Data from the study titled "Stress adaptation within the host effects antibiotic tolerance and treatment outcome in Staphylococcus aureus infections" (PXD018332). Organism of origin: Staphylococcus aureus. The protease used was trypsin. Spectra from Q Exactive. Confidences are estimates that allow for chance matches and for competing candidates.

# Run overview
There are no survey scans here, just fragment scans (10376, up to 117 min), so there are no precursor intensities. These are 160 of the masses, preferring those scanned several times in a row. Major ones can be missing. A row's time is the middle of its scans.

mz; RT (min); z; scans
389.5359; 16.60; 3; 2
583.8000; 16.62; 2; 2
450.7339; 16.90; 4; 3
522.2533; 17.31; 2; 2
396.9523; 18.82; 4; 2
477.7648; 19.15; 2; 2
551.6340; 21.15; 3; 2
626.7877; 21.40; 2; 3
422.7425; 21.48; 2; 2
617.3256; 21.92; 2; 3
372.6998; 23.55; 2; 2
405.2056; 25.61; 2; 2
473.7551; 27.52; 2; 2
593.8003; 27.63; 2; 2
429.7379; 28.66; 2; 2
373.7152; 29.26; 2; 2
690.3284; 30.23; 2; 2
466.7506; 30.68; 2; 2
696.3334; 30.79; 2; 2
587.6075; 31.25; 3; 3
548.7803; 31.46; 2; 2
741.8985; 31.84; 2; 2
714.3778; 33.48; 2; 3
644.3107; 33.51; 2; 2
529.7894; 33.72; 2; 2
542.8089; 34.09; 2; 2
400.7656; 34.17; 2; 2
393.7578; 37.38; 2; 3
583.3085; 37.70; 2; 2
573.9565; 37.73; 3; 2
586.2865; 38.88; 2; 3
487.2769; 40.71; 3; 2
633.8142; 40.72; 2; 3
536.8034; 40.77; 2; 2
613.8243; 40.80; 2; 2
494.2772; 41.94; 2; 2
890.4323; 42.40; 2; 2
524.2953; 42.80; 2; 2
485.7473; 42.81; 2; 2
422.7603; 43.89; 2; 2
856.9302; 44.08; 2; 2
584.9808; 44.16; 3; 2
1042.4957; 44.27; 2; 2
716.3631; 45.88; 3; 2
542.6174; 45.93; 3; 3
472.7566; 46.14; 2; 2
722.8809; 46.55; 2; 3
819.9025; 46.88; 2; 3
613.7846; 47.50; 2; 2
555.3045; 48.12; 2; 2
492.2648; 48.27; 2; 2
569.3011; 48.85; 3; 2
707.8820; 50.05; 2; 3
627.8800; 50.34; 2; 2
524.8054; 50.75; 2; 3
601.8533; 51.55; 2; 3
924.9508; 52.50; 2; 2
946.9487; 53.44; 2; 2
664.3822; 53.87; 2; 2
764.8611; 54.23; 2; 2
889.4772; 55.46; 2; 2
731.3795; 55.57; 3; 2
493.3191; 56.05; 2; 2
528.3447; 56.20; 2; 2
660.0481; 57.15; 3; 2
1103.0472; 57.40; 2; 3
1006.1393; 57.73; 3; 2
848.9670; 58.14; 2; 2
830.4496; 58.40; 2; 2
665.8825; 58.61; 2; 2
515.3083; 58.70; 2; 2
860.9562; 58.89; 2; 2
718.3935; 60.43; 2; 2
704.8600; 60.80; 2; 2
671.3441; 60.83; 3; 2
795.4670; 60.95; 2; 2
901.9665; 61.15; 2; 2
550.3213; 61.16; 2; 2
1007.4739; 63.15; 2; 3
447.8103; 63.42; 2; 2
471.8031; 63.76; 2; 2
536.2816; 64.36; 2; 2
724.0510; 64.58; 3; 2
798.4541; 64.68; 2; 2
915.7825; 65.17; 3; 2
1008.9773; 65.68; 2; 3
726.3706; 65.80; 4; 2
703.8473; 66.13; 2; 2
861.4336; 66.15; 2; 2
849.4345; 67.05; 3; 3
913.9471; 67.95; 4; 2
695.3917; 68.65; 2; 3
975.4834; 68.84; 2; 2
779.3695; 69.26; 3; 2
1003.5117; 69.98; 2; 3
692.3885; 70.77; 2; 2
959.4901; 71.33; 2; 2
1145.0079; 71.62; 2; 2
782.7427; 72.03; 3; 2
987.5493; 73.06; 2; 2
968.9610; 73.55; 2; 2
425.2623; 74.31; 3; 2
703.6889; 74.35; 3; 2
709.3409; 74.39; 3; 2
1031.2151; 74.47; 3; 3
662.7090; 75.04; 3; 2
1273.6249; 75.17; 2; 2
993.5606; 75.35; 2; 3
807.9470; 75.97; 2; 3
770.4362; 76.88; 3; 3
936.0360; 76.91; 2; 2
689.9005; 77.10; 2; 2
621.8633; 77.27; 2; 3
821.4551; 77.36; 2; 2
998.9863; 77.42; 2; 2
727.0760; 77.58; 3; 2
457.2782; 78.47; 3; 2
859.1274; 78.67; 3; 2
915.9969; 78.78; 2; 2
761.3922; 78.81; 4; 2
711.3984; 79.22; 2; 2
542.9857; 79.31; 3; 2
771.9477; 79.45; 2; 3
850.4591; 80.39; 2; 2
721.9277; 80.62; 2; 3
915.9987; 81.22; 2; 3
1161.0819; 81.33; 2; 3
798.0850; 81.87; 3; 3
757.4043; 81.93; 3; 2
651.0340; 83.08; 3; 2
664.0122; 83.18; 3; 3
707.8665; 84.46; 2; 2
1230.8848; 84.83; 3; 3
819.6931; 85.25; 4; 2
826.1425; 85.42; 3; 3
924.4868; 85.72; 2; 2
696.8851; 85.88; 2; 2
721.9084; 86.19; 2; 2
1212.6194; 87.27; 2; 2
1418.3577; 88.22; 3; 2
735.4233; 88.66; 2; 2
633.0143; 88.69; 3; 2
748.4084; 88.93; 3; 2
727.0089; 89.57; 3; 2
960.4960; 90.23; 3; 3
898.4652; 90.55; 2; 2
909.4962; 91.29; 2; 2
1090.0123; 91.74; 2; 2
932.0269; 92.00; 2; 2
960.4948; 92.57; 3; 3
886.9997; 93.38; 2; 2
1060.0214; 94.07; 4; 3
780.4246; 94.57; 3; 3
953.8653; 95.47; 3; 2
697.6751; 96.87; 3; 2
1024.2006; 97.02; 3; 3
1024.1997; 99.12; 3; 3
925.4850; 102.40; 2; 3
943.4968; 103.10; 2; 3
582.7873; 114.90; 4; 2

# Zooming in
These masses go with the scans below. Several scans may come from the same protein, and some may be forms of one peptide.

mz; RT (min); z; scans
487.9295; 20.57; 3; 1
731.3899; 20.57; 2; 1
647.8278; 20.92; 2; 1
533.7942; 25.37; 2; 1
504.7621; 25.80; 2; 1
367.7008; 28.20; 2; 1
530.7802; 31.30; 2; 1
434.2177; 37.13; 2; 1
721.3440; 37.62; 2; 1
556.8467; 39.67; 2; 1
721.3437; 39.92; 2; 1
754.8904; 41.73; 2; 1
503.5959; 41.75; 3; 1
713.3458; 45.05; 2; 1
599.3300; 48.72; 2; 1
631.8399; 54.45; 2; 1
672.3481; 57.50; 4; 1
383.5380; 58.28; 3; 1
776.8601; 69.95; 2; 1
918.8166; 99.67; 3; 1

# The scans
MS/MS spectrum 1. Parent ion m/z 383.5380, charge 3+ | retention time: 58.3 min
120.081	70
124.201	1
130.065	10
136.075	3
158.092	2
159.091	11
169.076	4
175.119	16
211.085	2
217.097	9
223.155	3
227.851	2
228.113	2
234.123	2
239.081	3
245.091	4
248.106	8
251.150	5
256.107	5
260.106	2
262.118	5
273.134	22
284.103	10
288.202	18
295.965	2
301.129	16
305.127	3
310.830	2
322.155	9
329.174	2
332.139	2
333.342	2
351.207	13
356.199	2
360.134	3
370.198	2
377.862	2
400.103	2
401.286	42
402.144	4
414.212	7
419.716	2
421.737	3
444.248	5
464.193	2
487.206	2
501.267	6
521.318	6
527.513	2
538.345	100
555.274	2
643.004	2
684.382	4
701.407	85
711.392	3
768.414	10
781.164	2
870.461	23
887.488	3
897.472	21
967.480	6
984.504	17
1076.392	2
Assignments: 175.119 is y1 +R, 288.202 is y2 +L, 401.286 is y3 +I, 538.345 is y4 +H, 701.407 is y5 +Y, 351.207 is y5(2+), 887.488 is y6 +W, 444.248 is y6(2+), 501.267 is y7(2+) +N, 262.118 is b2 +FN, 158.092 is y1-17, 521.318 is y4-17, 684.382 is y5-17, 870.461 is y6-17, 984.504 is y7-17, 245.091 is b2-17, 234.123 is a2, 377.862 is parent-17(3+), 223.155 is int. HI-28, 251.150 is int. HI, 273.134 is int. NW-28, 301.129 is int. NW, 414.212 is int. YHI, 464.193 is int. NWY, 487.206 is int. WYH, 120.081 is imm F, 136.075 is imm Y, 159.091 is imm W
Proposed peptide: FNWYHILR
Reliability: near certain
Runners-up: none found

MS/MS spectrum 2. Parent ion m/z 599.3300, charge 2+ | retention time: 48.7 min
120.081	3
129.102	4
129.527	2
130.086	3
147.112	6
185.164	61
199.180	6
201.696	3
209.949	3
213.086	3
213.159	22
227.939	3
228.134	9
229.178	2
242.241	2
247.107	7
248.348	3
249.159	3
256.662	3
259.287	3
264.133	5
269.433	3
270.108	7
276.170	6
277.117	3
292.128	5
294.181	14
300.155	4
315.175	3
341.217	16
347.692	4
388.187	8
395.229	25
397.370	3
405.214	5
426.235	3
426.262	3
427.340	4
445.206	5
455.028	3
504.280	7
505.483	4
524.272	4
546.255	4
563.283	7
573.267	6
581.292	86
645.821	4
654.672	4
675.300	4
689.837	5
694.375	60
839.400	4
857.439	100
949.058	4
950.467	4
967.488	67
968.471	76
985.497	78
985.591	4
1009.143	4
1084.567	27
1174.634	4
Assignments: 147.112 is y1 +K, 294.181 is y2 +F, 395.229 is y3 +T, 524.272 is y4 +E, 581.292 is y5 +G, 694.375 is y6 +L, 347.692 is y6(2+), 857.439 is y7 +Y, 985.497 is y8 +Q, 1084.567 is y9 +V, 213.159 is b2 +IV, 341.217 is b3 +Q, 504.280 is b4 +Y, 129.102 is y1-18, 130.086 is y1-17, 276.170 is y2-18, 563.283 is y5-18, 967.488 is y8-18, 968.471 is y8-17, 185.164 is a2, 228.134 is int. VQ, 264.133 is int. QY-28, 292.128 is int. QY, 300.155 is int. LGE, 405.214 is int. QYL, 120.081 is imm F
Proposed peptide: IVQYLGETFK
Reliability: near certain
Runners-up: none found

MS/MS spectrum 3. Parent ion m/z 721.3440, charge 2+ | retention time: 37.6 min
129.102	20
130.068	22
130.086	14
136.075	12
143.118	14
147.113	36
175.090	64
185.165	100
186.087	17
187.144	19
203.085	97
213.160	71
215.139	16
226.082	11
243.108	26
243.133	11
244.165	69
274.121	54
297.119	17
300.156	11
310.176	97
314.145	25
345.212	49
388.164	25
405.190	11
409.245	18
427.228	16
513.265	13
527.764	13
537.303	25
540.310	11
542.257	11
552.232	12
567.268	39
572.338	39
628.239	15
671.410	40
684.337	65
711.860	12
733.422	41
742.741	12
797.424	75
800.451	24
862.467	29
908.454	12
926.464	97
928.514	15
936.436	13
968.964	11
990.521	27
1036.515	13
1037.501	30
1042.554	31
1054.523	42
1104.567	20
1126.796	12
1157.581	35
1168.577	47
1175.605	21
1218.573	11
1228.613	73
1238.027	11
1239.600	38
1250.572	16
Assignments: 147.113 is y1 +K, 310.176 is y2 +Y, 409.245 is y3 +V, 537.303 is y4 +Q, 684.337 is y5 +M[+15.9949], 797.424 is y6 +L, 926.464 is y7 +E, 1054.523 is y8 +Q, 527.764 is y8(2+), 1239.600 is y10 +AN, 203.085 is b2 +MA, 274.121 is b3 +A, 388.164 is b4 +N, 129.102 is y1-18, 130.086 is y1-17, 733.422 is y6-64, 862.467 is y7-64, 908.454 is y7-18, 990.521 is y8-64, 1036.515 is y8-18, 1037.501 is y8-17, 1104.567 is y9-64, 1175.605 is y10-64, 628.239 is b6-17, 175.090 is a2, 186.087 is int. AN, 215.139 is int. EL-28, 243.108 is int. NQ, 243.133 is int. EL, 314.145 is int. ANQ, 136.075 is imm Y
Proposed peptide: MAANQELM[+15.9949]QVYK
Reliability: near certain
Runners-up: none found
Likely interfering peptide: VLADNQEVNLTPK [z=2] - 213.160 is b2, 244.165 is y2, 345.212 is y3, 513.265 is b5, 572.338 is y5, 671.410 is y6, 800.451 is y7, 928.514 is y8, 1042.554 is y9, 1157.581 is y10, 1228.613 is y11

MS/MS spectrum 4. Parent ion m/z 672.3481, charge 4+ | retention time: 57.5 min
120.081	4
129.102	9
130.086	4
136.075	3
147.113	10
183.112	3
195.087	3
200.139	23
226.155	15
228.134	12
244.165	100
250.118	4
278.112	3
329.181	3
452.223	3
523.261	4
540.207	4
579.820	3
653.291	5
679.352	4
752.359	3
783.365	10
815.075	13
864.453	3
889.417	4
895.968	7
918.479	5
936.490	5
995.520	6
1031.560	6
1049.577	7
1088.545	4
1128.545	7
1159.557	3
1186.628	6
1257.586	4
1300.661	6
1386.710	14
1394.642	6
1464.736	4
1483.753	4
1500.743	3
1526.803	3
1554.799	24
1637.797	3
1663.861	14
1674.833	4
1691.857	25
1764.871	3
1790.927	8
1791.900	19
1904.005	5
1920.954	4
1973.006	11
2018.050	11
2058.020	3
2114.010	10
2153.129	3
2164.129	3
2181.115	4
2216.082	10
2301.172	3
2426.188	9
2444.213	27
Assignments: 147.113 is y1 +K, 244.165 is y2 +P, 783.365 is y6, 995.520 is y8 +VL, 1300.661 is y11 +PAH, 1500.743 is y13 +EA, 1637.797 is y14 +H, 2164.129 is y20, 2301.172 is y21 +H, 228.134 is b2 +NL, 329.181 is b3 +T, 523.261 is b5 +GH, 679.352 is b7 +GV, 936.490 is b10 +GLS, 1049.577 is b11 +L, 1186.628 is b12 +H, 1386.710 is b14 +EA, 1483.753 is b15 +P, 1554.799 is b16 +A, 1691.857 is b17 +H, 1790.927 is b18 +V, 895.968 is b18(2+), 1904.005 is b19 +L, 2018.050 is b20 +N, 2181.115 is b21 +Y, 815.075 is b23(3+) +FD, 129.102 is y1-18, 130.086 is y1-17, 226.155 is y2-18, 918.479 is b10-18, 1031.560 is b11-18, 1674.833 is b17-17, 2426.188 is b23-17, 200.139 is a2, 1526.803 is a16, 1663.861 is a17, 2153.129 is a21, 195.087 is int. GH, 250.118 is int. NY-28, 278.112 is int. NY, 540.207 is int. NYFD, 120.081 is imm F, 136.075 is imm Y
Proposed peptide: NLTGHGVGLSLHEAPAHVLNYFDPK
Reliability: near certain
Runners-up: none found

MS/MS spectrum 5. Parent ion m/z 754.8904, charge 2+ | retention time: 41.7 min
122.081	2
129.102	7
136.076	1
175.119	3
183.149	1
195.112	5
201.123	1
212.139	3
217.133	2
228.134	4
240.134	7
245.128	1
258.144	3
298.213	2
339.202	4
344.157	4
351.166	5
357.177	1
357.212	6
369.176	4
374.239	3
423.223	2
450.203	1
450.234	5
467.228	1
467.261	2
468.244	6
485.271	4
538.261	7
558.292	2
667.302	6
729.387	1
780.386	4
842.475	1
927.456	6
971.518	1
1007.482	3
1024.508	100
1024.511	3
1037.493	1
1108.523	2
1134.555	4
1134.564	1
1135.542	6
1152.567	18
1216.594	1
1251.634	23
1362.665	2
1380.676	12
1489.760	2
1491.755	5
Assignments: 175.119 is y1 +R, 467.228 is y3 +YE, 538.261 is y4 +A, 667.302 is y5 +E, 780.386 is y6 +I, 927.456 is y7 +F, 1024.511 is y8 +P, 1152.567 is y9 +Q, 1251.634 is y10 +V, 1380.676 is y11 +E, 258.144 is b2 +KE, 357.212 is b3 +V, 485.271 is b4 +Q, 729.387 is b6 +PF, 842.475 is b7 +I, 971.518 is b8 +E, 1007.482 is y8-17, 1134.555 is y9-18, 1135.542 is y9-17, 1362.665 is y11-18, 240.134 is b2-18, 339.202 is b3-18, 467.261 is b4-18, 468.244 is b4-17, 217.133 is int. PF-28, 228.134 is int. VQ, 245.128 is int. PF, 357.177 is int. EVQ, 558.292 is int. PFIEA, 136.076 is imm Y
Proposed peptide: KEVQPFIEAYER
Reliability: near certain
Runners-up: none found

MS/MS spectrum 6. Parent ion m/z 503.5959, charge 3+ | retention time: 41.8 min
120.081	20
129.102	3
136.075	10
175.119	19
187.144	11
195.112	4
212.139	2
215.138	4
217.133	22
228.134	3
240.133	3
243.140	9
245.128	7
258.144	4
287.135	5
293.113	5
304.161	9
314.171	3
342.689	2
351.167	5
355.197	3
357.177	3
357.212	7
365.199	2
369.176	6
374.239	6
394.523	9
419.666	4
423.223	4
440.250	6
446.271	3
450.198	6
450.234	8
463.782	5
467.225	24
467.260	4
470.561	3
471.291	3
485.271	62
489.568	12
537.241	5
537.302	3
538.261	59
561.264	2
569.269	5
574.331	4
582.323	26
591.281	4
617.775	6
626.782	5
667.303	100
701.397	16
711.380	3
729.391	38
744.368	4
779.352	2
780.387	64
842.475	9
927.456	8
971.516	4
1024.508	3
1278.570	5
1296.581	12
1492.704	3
The same neutral mass as scan 5, at another charge and at about the same time. The peaks in common include scan 5's b8, y1, y3, y4, y5, y6, y7 and y8.
Assignments: 175.119 is y1 +R, 304.161 is y2 +E, 467.225 is y3 +Y, 538.261 is y4 +A, 667.303 is y5 +E, 780.387 is y6 +I, 927.456 is y7 +F, 1024.508 is y8 +P, 258.144 is b2 +KE, 357.212 is b3 +V, 485.271 is b4 +Q, 243.140 is b4(2+), 582.323 is b5 +P, 729.391 is b6 +F, 365.199 is b6(2+), 842.475 is b7 +I, 971.516 is b8 +E, 287.135 is y2-17, 450.198 is y3-17, 240.133 is b2-18, 467.260 is b4-18, 711.380 is b6-18, 701.397 is a6, 217.133 is int. PF-28, 228.134 is int. VQ, 245.128 is int. PF, 293.113 is int. YE, 314.171 is int. IEA, 357.177 is int. EVQ, 120.081 is imm F, 136.075 is imm Y
Proposed peptide: KEVQPFIEAYER
Reliability: near certain
Runners-up: none found

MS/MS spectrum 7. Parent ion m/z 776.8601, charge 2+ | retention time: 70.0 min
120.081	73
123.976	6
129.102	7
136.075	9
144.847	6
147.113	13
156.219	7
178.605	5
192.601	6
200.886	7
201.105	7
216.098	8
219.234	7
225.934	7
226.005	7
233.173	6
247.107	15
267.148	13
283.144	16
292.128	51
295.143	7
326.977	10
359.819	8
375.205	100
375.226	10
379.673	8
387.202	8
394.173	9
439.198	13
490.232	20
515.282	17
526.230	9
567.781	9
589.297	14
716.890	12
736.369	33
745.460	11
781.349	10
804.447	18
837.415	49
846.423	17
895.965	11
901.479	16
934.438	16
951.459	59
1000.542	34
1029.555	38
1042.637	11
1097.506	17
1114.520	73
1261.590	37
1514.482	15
Assignments: 147.113 is y1 +K, 375.205 is y3 +PM, 490.232 is y4 +D, 589.297 is y5 +V, 736.369 is y6 +F, 837.415 is y7 +T, 951.459 is y8 +N, 1114.520 is y9 +Y, 1261.590 is y10 +F, 292.128 is b3 +SGF, 439.198 is b4 +F, 129.102 is y1-18, 934.438 is y8-17, 216.098 is int. NT, 267.148 is int. FF-28, 295.143 is int. FF, 526.230 is int. FYNT, 120.081 is imm F, 136.075 is imm Y
Proposed peptide: SGFFYNTFVDPMK
Reliability: near certain
Runners-up: none found

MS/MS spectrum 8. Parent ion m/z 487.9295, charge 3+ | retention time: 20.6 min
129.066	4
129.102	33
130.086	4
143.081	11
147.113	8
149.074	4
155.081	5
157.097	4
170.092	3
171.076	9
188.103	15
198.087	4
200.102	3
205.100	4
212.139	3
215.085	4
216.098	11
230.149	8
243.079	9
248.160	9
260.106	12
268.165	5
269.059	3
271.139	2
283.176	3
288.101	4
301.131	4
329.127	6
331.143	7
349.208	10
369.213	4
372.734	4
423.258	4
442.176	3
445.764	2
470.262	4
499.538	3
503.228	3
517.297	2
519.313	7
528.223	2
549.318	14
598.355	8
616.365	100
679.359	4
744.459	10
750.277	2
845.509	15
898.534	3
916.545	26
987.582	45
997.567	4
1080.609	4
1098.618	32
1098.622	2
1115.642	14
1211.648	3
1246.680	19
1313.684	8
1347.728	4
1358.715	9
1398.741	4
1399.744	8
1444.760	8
Assignments: 147.113 is y1 +K, 248.160 is y2 +T, 349.208 is y3 +T, 519.313 is y5 +GI, 616.365 is y6 +P, 744.459 is y7 +K, 372.734 is y7(2+), 845.509 is y8 +T, 423.258 is y8(2+), 916.545 is y9 +A, 987.582 is y10 +A, 1115.642 is y11 +Q, 1246.680 is y12 +M, 1347.728 is y13 +T, 216.098 is b2 +NT, 129.102 is y1-18, 130.086 is y1-17, 230.149 is y2-18, 598.355 is y6-18, 898.534 is y9-18, 1098.618 is y11-17, 549.318 is y11-18(2+), 198.087 is b2-18, 329.127 is b3-18, 528.223 is b5-18, 188.103 is a2, 143.081 is int. AA, 155.081 is int. PG, 200.102 is int. QA, 260.106 is int. MQ, 268.165 is int. PGI, 271.139 is int. QAA, 283.176 is int. KPG, 331.143 is int. MQA, 369.213 is int. PGIT, 470.262 is int. PGITT
Proposed peptide: NTMQAATKPGITTK
Reliability: near certain
Runners-up: none found

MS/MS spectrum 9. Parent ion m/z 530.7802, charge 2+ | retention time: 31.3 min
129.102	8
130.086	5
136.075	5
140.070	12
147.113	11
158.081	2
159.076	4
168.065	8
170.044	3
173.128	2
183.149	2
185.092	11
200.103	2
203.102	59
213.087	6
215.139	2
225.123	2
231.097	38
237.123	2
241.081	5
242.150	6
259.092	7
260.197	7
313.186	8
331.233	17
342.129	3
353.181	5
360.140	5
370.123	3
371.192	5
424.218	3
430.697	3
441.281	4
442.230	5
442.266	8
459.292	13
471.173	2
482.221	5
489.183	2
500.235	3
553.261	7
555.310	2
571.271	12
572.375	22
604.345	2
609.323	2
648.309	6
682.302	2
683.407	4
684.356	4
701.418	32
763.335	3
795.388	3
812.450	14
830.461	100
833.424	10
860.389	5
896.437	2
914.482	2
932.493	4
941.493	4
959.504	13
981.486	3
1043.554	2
Assignments: 147.113 is y1 +K, 260.197 is y2 +L, 331.233 is y3 +A, 459.292 is y4 +Q, 572.375 is y5 +L, 701.418 is y6 +E, 830.461 is y7 +E, 959.504 is y8 +E, 231.097 is b2 +TE, 360.140 is b3 +E, 489.183 is b4 +E, 129.102 is y1-18, 130.086 is y1-17, 441.281 is y4-18, 442.266 is y4-17, 683.407 is y6-18, 812.450 is y7-18, 941.493 is y8-18, 213.087 is b2-18, 342.129 is b3-18, 471.173 is b4-18, 896.437 is b8-18, 203.102 is a2, 200.103 is int. QA, 241.081 is int. EE-18, 242.150 is int. LQ, 259.092 is int. EE, 313.186 is int. LQA, 353.181 is int. ELQ-18, 371.192 is int. ELQ, 442.230 is int. ELQA, 500.235 is int. EELQ
Proposed peptide: TEEELQALK
Reliability: near certain
Runners-up: none found

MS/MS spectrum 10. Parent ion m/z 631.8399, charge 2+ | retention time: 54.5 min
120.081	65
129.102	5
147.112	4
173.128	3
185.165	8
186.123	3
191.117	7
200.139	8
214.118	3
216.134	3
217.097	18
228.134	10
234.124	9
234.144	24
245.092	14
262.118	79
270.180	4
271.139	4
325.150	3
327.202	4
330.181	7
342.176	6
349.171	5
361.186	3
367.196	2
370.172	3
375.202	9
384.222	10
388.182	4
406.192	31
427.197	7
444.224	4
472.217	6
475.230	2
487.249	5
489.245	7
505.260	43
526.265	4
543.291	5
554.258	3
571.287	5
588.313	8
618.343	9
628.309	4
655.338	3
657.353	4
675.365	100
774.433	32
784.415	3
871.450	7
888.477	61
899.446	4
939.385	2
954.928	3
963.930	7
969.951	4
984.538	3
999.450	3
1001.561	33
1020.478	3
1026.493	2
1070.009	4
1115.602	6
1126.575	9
Assignments: 147.112 is y1 +K, 234.144 is y2 +S, 349.171 is y3 +D, 406.192 is y4 +G, 505.260 is y5 +V, 618.343 is y6 +I, 675.365 is y7 +G, 774.433 is y8 +V, 888.477 is y9 +N, 1001.561 is y10 +I, 1115.602 is y11 +N, 262.118 is b2 +FN, 375.202 is b3 +I, 489.245 is b4 +N, 588.313 is b5 +V, 129.102 is y1-18, 216.134 is y2-18, 388.182 is y4-18, 487.249 is y5-18, 657.353 is y7-18, 871.450 is y9-17, 984.538 is y10-17, 245.092 is b2-17, 472.217 is b4-17, 571.287 is b5-17, 628.309 is b6-17, 234.124 is a2, 186.123 is int. NV-28, 200.139 is int. NI-28, 214.118 is int. NV, 228.134 is int. NI, 270.180 is int. VGI, 271.139 is int. NVG, 327.202 is int. INV, 342.176 is int. NIN, 384.222 is int. INVG, 120.081 is imm F
Proposed peptide: FNINVGIVGDSK
Reliability: near certain
Runners-up: none found

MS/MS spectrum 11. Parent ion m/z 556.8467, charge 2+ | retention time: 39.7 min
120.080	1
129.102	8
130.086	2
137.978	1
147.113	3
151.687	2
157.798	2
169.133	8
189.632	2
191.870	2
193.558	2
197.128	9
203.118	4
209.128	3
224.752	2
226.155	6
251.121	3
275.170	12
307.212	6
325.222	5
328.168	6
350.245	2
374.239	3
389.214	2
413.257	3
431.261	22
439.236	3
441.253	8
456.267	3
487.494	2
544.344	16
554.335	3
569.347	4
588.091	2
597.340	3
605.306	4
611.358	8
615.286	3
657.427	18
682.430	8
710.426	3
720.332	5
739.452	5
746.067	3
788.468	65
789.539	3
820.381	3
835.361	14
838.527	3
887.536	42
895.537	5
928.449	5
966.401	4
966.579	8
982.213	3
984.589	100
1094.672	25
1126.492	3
Assignments: 147.113 is y1 +K, 275.170 is y3 +GA, 374.239 is y4 +V, 431.261 is y5 +G, 544.344 is y6 +I, 657.427 is y7 +L, 788.468 is y8 +M, 887.536 is y9 +V, 984.589 is y10 +P, 226.155 is b2 +KP, 325.222 is b3 +V, 456.267 is b4 +M, 569.347 is b5 +L, 682.430 is b6 +I, 739.452 is b7 +G, 838.527 is b8 +V, 895.537 is b9 +G, 966.579 is b10 +A, 129.102 is y1-18, 130.086 is y1-17, 209.128 is b2-17, 307.212 is b3-18, 439.236 is b4-17, 169.133 is int. PV-28, 197.128 is int. PV, 328.168 is int. PVM, 441.253 is int. PVML, 554.335 is int. PVMLI, 611.358 is int. PVMLIG
Proposed peptide: KPVMLIGVGAK
Reliability: near certain
Runners-up: none found

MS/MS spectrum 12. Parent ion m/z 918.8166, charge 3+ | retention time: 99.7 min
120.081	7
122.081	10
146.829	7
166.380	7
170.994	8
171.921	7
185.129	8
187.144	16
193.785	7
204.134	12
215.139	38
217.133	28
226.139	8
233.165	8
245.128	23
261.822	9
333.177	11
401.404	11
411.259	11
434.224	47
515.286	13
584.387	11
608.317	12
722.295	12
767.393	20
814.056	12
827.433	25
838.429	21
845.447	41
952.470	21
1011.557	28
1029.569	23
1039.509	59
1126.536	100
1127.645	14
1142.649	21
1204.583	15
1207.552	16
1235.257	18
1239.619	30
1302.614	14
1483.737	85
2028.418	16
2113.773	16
Assignments: 204.134 is y2 +GK, 333.177 is y3 +E, 434.224 is y4 +T, 767.393 is y7 +SFV, 838.429 is y8 +A, 952.470 is y9 +N, 1039.509 is y10 +S, 1126.536 is y11 +S, 1239.619 is y12 +I, 1483.737 is y14 +PF, 215.139 is b2 +TL, 845.447 is b8, 1029.569 is b10 +LA, 1142.649 is b11 +I, 515.286 is y5-18, 411.259 is b4-18, 827.433 is b8-18, 1011.557 is b10-18, 187.144 is a2, 185.129 is int. LA, 217.133 is int. PF-28, 245.128 is int. PF, 120.081 is imm F
Proposed peptide: TLLTEGMVLAIEPFISSNASFVTEGK
Reliability: near certain
Runners-up: none found

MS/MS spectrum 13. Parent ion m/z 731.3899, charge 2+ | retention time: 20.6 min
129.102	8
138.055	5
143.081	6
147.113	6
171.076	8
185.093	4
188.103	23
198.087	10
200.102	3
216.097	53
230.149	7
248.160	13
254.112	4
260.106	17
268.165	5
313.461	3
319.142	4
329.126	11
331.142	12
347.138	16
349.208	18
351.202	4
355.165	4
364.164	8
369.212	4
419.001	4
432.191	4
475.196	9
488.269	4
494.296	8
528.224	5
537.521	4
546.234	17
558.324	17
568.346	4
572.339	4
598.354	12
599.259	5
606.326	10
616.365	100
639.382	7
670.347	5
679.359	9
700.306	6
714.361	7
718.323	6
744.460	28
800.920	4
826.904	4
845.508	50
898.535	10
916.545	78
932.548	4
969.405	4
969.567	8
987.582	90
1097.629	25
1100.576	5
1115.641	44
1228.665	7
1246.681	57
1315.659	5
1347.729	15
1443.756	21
The same neutral mass as scan 8, at another charge and at about the same time. Recurring here: that scan's y6, y7, y8, y9, y10, y11, y12 and y13.
Assignments: 147.113 is y1 +K, 248.160 is y2 +T, 349.208 is y3 +T, 616.365 is y6 +PGI, 744.460 is y7 +K, 845.508 is y8 +T, 916.545 is y9 +A, 987.582 is y10 +A, 494.296 is y10(2+), 1115.641 is y11 +Q, 558.324 is y11(2+), 1246.681 is y12 +M, 1347.729 is y13 +T, 216.097 is b2 +NT, 347.138 is b3 +M, 475.196 is b4 +Q, 546.234 is b5 +A, 718.323 is b7 +AT, 1315.659 is b13, 129.102 is y1-18, 230.149 is y2-18, 598.354 is y6-18, 898.535 is y9-18, 969.567 is y10-18, 1097.629 is y11-18, 1228.665 is y12-18, 198.087 is b2-18, 329.126 is b3-18, 528.224 is b5-18, 599.259 is b6-18, 700.306 is b7-18, 188.103 is a2, 319.142 is a3, 143.081 is int. AA, 200.102 is int. QA, 260.106 is int. MQ, 268.165 is int. PGI, 331.142 is int. MQA, 369.212 is int. PGIT, 432.191 is int. TMQA
Proposed peptide: NTMQAATKPGITTK
Reliability: near certain
Runners-up: none found

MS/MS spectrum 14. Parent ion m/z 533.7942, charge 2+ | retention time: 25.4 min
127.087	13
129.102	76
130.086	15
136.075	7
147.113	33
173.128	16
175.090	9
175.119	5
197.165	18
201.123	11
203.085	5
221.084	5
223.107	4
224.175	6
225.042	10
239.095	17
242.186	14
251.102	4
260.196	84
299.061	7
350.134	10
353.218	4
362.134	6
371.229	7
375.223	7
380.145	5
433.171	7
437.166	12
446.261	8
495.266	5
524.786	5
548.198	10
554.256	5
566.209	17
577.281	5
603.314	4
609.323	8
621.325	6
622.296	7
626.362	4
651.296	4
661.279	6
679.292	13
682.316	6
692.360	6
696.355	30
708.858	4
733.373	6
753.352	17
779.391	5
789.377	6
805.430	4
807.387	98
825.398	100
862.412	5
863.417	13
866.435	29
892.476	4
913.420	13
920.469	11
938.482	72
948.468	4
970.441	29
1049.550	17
Assignments: 147.113 is y1 +K, 260.196 is y2 +I, 375.223 is y3 +D, 446.261 is y4 +A, 609.323 is y5 +Y, 696.355 is y6 +S, 825.398 is y7 +E, 938.482 is y8 +I, 242.186 is b2 +KI, 371.229 is b3 +E, 621.325 is b5 +SY, 692.360 is b6 +A, 807.387 is b7 +D, 920.469 is b8 +I, 129.102 is y1-18, 130.086 is y1-17, 224.175 is b2-18, 353.218 is b3-18, 603.314 is b5-18, 789.377 is b7-18, 779.391 is a7, 892.476 is a8, 524.786 is parent-18(2+), 223.107 is int. SY-28, 251.102 is int. SY, 350.134 is int. YAD, 362.134 is int. ESY-18, 380.145 is int. ESY, 437.166 is int. SYAD, 136.075 is imm Y
Proposed peptide: KIESYADIK
Reliability: near certain
Runners-up: none found
Likely interfering peptide: TVIAQSYER [z=2] - 175.119 is y1, 201.123 is b2, 554.256 is y4, 682.316 is y5, 753.352 is y6, 866.435 is y7

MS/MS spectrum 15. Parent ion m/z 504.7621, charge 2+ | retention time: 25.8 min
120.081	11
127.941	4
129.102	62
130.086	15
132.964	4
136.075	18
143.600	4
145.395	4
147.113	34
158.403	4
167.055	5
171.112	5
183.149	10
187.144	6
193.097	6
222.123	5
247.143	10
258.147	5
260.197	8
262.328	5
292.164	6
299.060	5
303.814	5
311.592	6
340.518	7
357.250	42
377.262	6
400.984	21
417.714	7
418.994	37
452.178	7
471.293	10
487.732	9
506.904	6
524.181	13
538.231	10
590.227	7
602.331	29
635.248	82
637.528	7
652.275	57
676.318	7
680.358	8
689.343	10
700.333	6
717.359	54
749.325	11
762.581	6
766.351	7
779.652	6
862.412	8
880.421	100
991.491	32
Assignments: 147.113 is y1 +K, 260.197 is y2 +I, 357.250 is y3 +P, 471.293 is y4 +N, 602.331 is y5 +M, 717.359 is y6 +D, 880.421 is y7 +Y, 292.164 is b2 +KY, 538.231 is b4 +DM, 652.275 is b5 +N, 749.325 is b6 +P, 862.412 is b7 +I, 129.102 is y1-18, 130.086 is y1-17, 700.333 is y6-17, 635.248 is b5-17, 524.181 is int. YDMN, 136.075 is imm Y
Proposed peptide: KYDMNPIK
Reliability: near certain
Runners-up: none found

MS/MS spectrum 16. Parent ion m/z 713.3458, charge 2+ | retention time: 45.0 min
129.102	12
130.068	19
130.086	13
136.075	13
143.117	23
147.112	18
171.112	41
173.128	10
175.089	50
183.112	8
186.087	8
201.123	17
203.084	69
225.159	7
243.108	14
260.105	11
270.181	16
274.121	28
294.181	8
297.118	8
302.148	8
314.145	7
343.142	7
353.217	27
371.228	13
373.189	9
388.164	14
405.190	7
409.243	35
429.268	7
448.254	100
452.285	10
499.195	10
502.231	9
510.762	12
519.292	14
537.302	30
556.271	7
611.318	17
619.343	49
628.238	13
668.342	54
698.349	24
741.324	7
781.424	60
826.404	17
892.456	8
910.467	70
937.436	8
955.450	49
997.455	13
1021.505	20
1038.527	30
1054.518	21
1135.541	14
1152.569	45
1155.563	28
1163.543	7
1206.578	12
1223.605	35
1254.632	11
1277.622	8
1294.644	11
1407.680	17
Compared with scan 3, the neutral mass is about 16.00 Da lighter. Recurring here: scan 3's b2, b3, b4, y1, y3 and y4. Moved by the same mass: scan 3's y5 to 668.342, y6 to 781.424, y7 to 910.467, y8 to 1038.527, y10 to 1223.605.
Assignments: 147.112 is y1 +K, 409.243 is y3 +VY, 537.302 is y4 +Q, 668.342 is y5 +M, 781.424 is y6 +L, 910.467 is y7 +E, 1038.527 is y8 +Q, 1152.569 is y9 +N, 1223.605 is y10 +A, 1294.644 is y11 +A, 203.084 is b2 +MA, 274.121 is b3 +A, 388.164 is b4 +N, 129.102 is y1-18, 130.086 is y1-17, 519.292 is y4-18, 892.456 is y7-18, 1021.505 is y8-17, 510.762 is y8-18(2+), 1135.541 is y9-17, 1206.578 is y10-17, 1277.622 is y11-17, 499.195 is b5-17, 628.238 is b6-17, 741.324 is b7-17, 175.089 is a2, 186.087 is int. AN, 243.108 is int. NQ, 260.105 is int. MQ, 314.145 is int. ANQ, 373.189 is int. LMQ, 502.231 is int. QELM, 136.075 is imm Y
Proposed peptide: MAANQELMQVYK
Reliability: near certain
Runners-up: none found

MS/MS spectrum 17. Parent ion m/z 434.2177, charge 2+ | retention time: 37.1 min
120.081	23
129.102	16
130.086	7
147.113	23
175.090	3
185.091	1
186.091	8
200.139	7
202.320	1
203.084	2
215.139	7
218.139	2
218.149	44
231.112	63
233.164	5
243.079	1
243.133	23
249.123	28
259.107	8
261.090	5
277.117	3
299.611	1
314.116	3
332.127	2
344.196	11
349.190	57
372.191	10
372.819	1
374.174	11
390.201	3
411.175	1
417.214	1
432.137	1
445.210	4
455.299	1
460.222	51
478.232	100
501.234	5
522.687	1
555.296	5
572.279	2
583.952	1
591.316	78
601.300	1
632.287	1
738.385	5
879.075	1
Assignments: 147.113 is y1 +K, 218.149 is y2 +A, 349.190 is y3 +M, 478.232 is y4 +E, 591.316 is y5 +I, 738.385 is y6 +F, 277.117 is b2 +EF, 390.201 is b3 +I, 129.102 is y1-18, 130.086 is y1-17, 200.139 is y2-18, 460.222 is y4-18, 259.107 is b2-18, 372.191 is b3-18, 501.234 is b4-18, 249.123 is a2, 175.090 is int. MA-28, 203.084 is int. MA, 215.139 is int. IE-28, 243.079 is int. EM-18, 243.133 is int. IE, 261.090 is int. EM, 314.116 is int. EMA-18, 332.127 is int. EMA, 374.174 is int. IEM, 445.210 is int. IEMA, 120.081 is imm F
Proposed peptide: EFIEMAK
Reliability: near certain
Runners-up: none found

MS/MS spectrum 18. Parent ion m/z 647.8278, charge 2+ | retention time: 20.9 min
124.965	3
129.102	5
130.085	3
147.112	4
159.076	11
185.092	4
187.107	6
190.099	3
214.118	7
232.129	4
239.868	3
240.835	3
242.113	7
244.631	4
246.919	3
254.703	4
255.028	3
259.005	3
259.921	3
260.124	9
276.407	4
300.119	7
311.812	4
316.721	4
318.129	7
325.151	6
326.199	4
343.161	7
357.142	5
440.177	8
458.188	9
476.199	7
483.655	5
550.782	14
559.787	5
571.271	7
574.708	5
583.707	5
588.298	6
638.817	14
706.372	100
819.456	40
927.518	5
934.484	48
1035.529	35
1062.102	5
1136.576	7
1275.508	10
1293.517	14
Assignments: 147.112 is y1 +K, 706.372 is y7, 819.456 is y8 +I, 934.484 is y9 +D, 1035.529 is y10 +T, 1136.576 is y11 +T, 159.076 is b2 +TG, 260.124 is b3 +T, 476.199 is b5 +TD, 129.102 is y1-18, 130.085 is y1-17, 559.787 is y11-18(2+), 588.298 is y12-18(2+), 242.113 is b3-18, 343.161 is b4-18, 458.188 is b5-18, 571.271 is b6-18, 232.129 is a3, 638.817 is parent-18(2+), 300.119 is int. TTD-18, 318.129 is int. TTD
Proposed peptide: TGTTDIGSNTTVK
Reliability: near certain
Runners-up: none found

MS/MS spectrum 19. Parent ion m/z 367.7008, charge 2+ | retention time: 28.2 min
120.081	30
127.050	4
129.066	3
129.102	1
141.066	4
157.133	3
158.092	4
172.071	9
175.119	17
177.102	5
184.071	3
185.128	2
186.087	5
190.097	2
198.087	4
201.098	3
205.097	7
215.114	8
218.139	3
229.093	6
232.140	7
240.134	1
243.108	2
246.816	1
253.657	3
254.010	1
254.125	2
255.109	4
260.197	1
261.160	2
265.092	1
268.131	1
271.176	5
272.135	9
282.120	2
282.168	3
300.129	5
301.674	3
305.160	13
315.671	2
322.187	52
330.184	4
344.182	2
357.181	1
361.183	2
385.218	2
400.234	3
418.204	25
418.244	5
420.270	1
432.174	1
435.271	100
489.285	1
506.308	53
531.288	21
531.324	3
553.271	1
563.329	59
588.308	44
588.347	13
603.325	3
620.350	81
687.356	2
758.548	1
Assignments: 175.119 is y1 +R, 322.187 is y2 +F, 435.271 is y3 +L, 506.308 is y4 +A, 253.657 is y4(2+), 563.329 is y5 +G, 282.168 is y5(2+), 620.350 is y6 +G, 172.071 is b3 +GGG, 229.093 is b4 +G, 300.129 is b5 +A, 158.092 is y1-17, 305.160 is y2-17, 418.244 is y3-17, 489.285 is y4-17, 603.325 is y6-17, 282.120 is b5-18, 201.098 is a4, 272.135 is a5, 129.066 is int. GA, 157.133 is int. AL-28, 185.128 is int. AL, 186.087 is int. GGA, 243.108 is int. GGGA, 261.160 is int. LF, 120.081 is imm F
Proposed peptide: GGGGALFR
Reliability: near certain
Runners-up: none found

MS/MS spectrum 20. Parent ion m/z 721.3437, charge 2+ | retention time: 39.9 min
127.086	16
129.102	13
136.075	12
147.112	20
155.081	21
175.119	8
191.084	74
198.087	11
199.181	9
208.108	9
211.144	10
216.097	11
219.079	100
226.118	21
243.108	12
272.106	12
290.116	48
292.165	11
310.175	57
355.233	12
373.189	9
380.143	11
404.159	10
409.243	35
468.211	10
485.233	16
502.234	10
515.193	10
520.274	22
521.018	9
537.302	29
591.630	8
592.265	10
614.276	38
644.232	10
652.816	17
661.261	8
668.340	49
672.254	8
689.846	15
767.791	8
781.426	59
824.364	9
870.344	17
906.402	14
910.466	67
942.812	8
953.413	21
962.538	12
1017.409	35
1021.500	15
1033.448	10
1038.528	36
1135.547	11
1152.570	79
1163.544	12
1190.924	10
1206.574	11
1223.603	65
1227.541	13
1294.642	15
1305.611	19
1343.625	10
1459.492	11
Same precursor as scan 3, but 2 min later. A modification may sit on another residue here, which would move the fragments between the two sites. The peaks in common include that scan's y1, y2, y3 and y4.
Assignments: 147.112 is y1 +K, 310.175 is y2 +Y, 409.243 is y3 +V, 537.302 is y4 +Q, 668.340 is y5 +M, 781.426 is y6 +L, 910.466 is y7 +E, 1038.528 is y8 +Q, 1152.570 is y9 +N, 1223.603 is y10 +A, 1294.642 is y11 +A, 219.079 is b2 +M[+15.9949]A, 290.116 is b3 +A, 404.159 is b4 +N, 661.261 is b6 +QE, 1033.448 is b9 +LMQ, 129.102 is y1-18, 292.165 is y2-18, 520.274 is y4-17, 1021.500 is y8-17, 1135.547 is y9-17, 1206.574 is y10-17, 155.081 is b2-64, 226.118 is b3-64, 272.106 is b3-18, 515.193 is b5-17, 644.232 is b6-17, 191.084 is a2, 243.108 is int. NQ, 373.189 is int. LMQ, 485.233 is int. NQEL, 502.234 is int. QELM, 136.075 is imm Y
Proposed peptide: M[+15.9949]AANQELMQVYK
Reliability: near certain
Runners-up: none found

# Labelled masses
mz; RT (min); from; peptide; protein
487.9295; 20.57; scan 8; NTMQAATKPGITTK; map
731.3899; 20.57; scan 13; NTMQAATKPGITTK; map
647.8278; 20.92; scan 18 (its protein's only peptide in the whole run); TGTTDIGSNTTVK; hly (rests on one peptide)
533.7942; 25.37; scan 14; KIESYADIK; rpiA
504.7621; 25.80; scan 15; KYDMNPIK; yidC
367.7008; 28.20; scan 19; GGGGALFR; rpiA
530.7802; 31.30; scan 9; TEEELQALK; map
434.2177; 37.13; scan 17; EFIEMAK; Pyruvate oxidase (A0A2C9TPE6)
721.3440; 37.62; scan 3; MAANQELM[+15.9949]QVYK; yidC
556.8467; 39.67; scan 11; KPVMLIGVGAK; Pyruvate oxidase (A0A2C9TPE6)
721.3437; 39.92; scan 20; M[+15.9949]AANQELMQVYK; yidC
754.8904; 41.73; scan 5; KEVQPFIEAYER; yidC
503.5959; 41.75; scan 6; KEVQPFIEAYER; yidC
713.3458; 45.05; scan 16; MAANQELMQVYK; yidC
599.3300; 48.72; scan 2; IVQYLGETFK; rpiA
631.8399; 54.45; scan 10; FNINVGIVGDSK; Pyruvate oxidase (A0A2C9TPE6)
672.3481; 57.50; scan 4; NLTGHGVGLSLHEAPAHVLNYFDPK; map
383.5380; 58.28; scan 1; FNWYHILR; rpiA
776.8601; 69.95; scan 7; SGFFYNTFVDPMK; yidC
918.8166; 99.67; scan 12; TLLTEGMVLAIEPFISSNASFVTEGK; map

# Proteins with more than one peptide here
- Scans 1, 2, 14 and 19: 4 peptides of Ribose-5-phosphate isomerase A (rpiA, P66694). These scans cover residues 99-106, 126-135 and 143-159 of its 228 residues.
- Scans 3, 5, 6, 7, 15, 16 and 20: 4 peptides of Membrane protein insertase YidC (yidC, P65628). These scans cover residues 29-41, 113-132 and 257-268 of its 290 residues.
- Scans 4, 8, 9, 12 and 13: 4 peptides of Methionine aminopeptidase (map, P0A078). These scans cover residues 5-13, 24-37, 164-188 and 191-216 of its 252 residues.
- Scans 10, 11 and 17: 3 peptides of Pyruvate oxidase (EQ90_03115, A0A2C9TPE6). These scans cover residues 205-215, 223-229 and 305-316 of its 579 residues.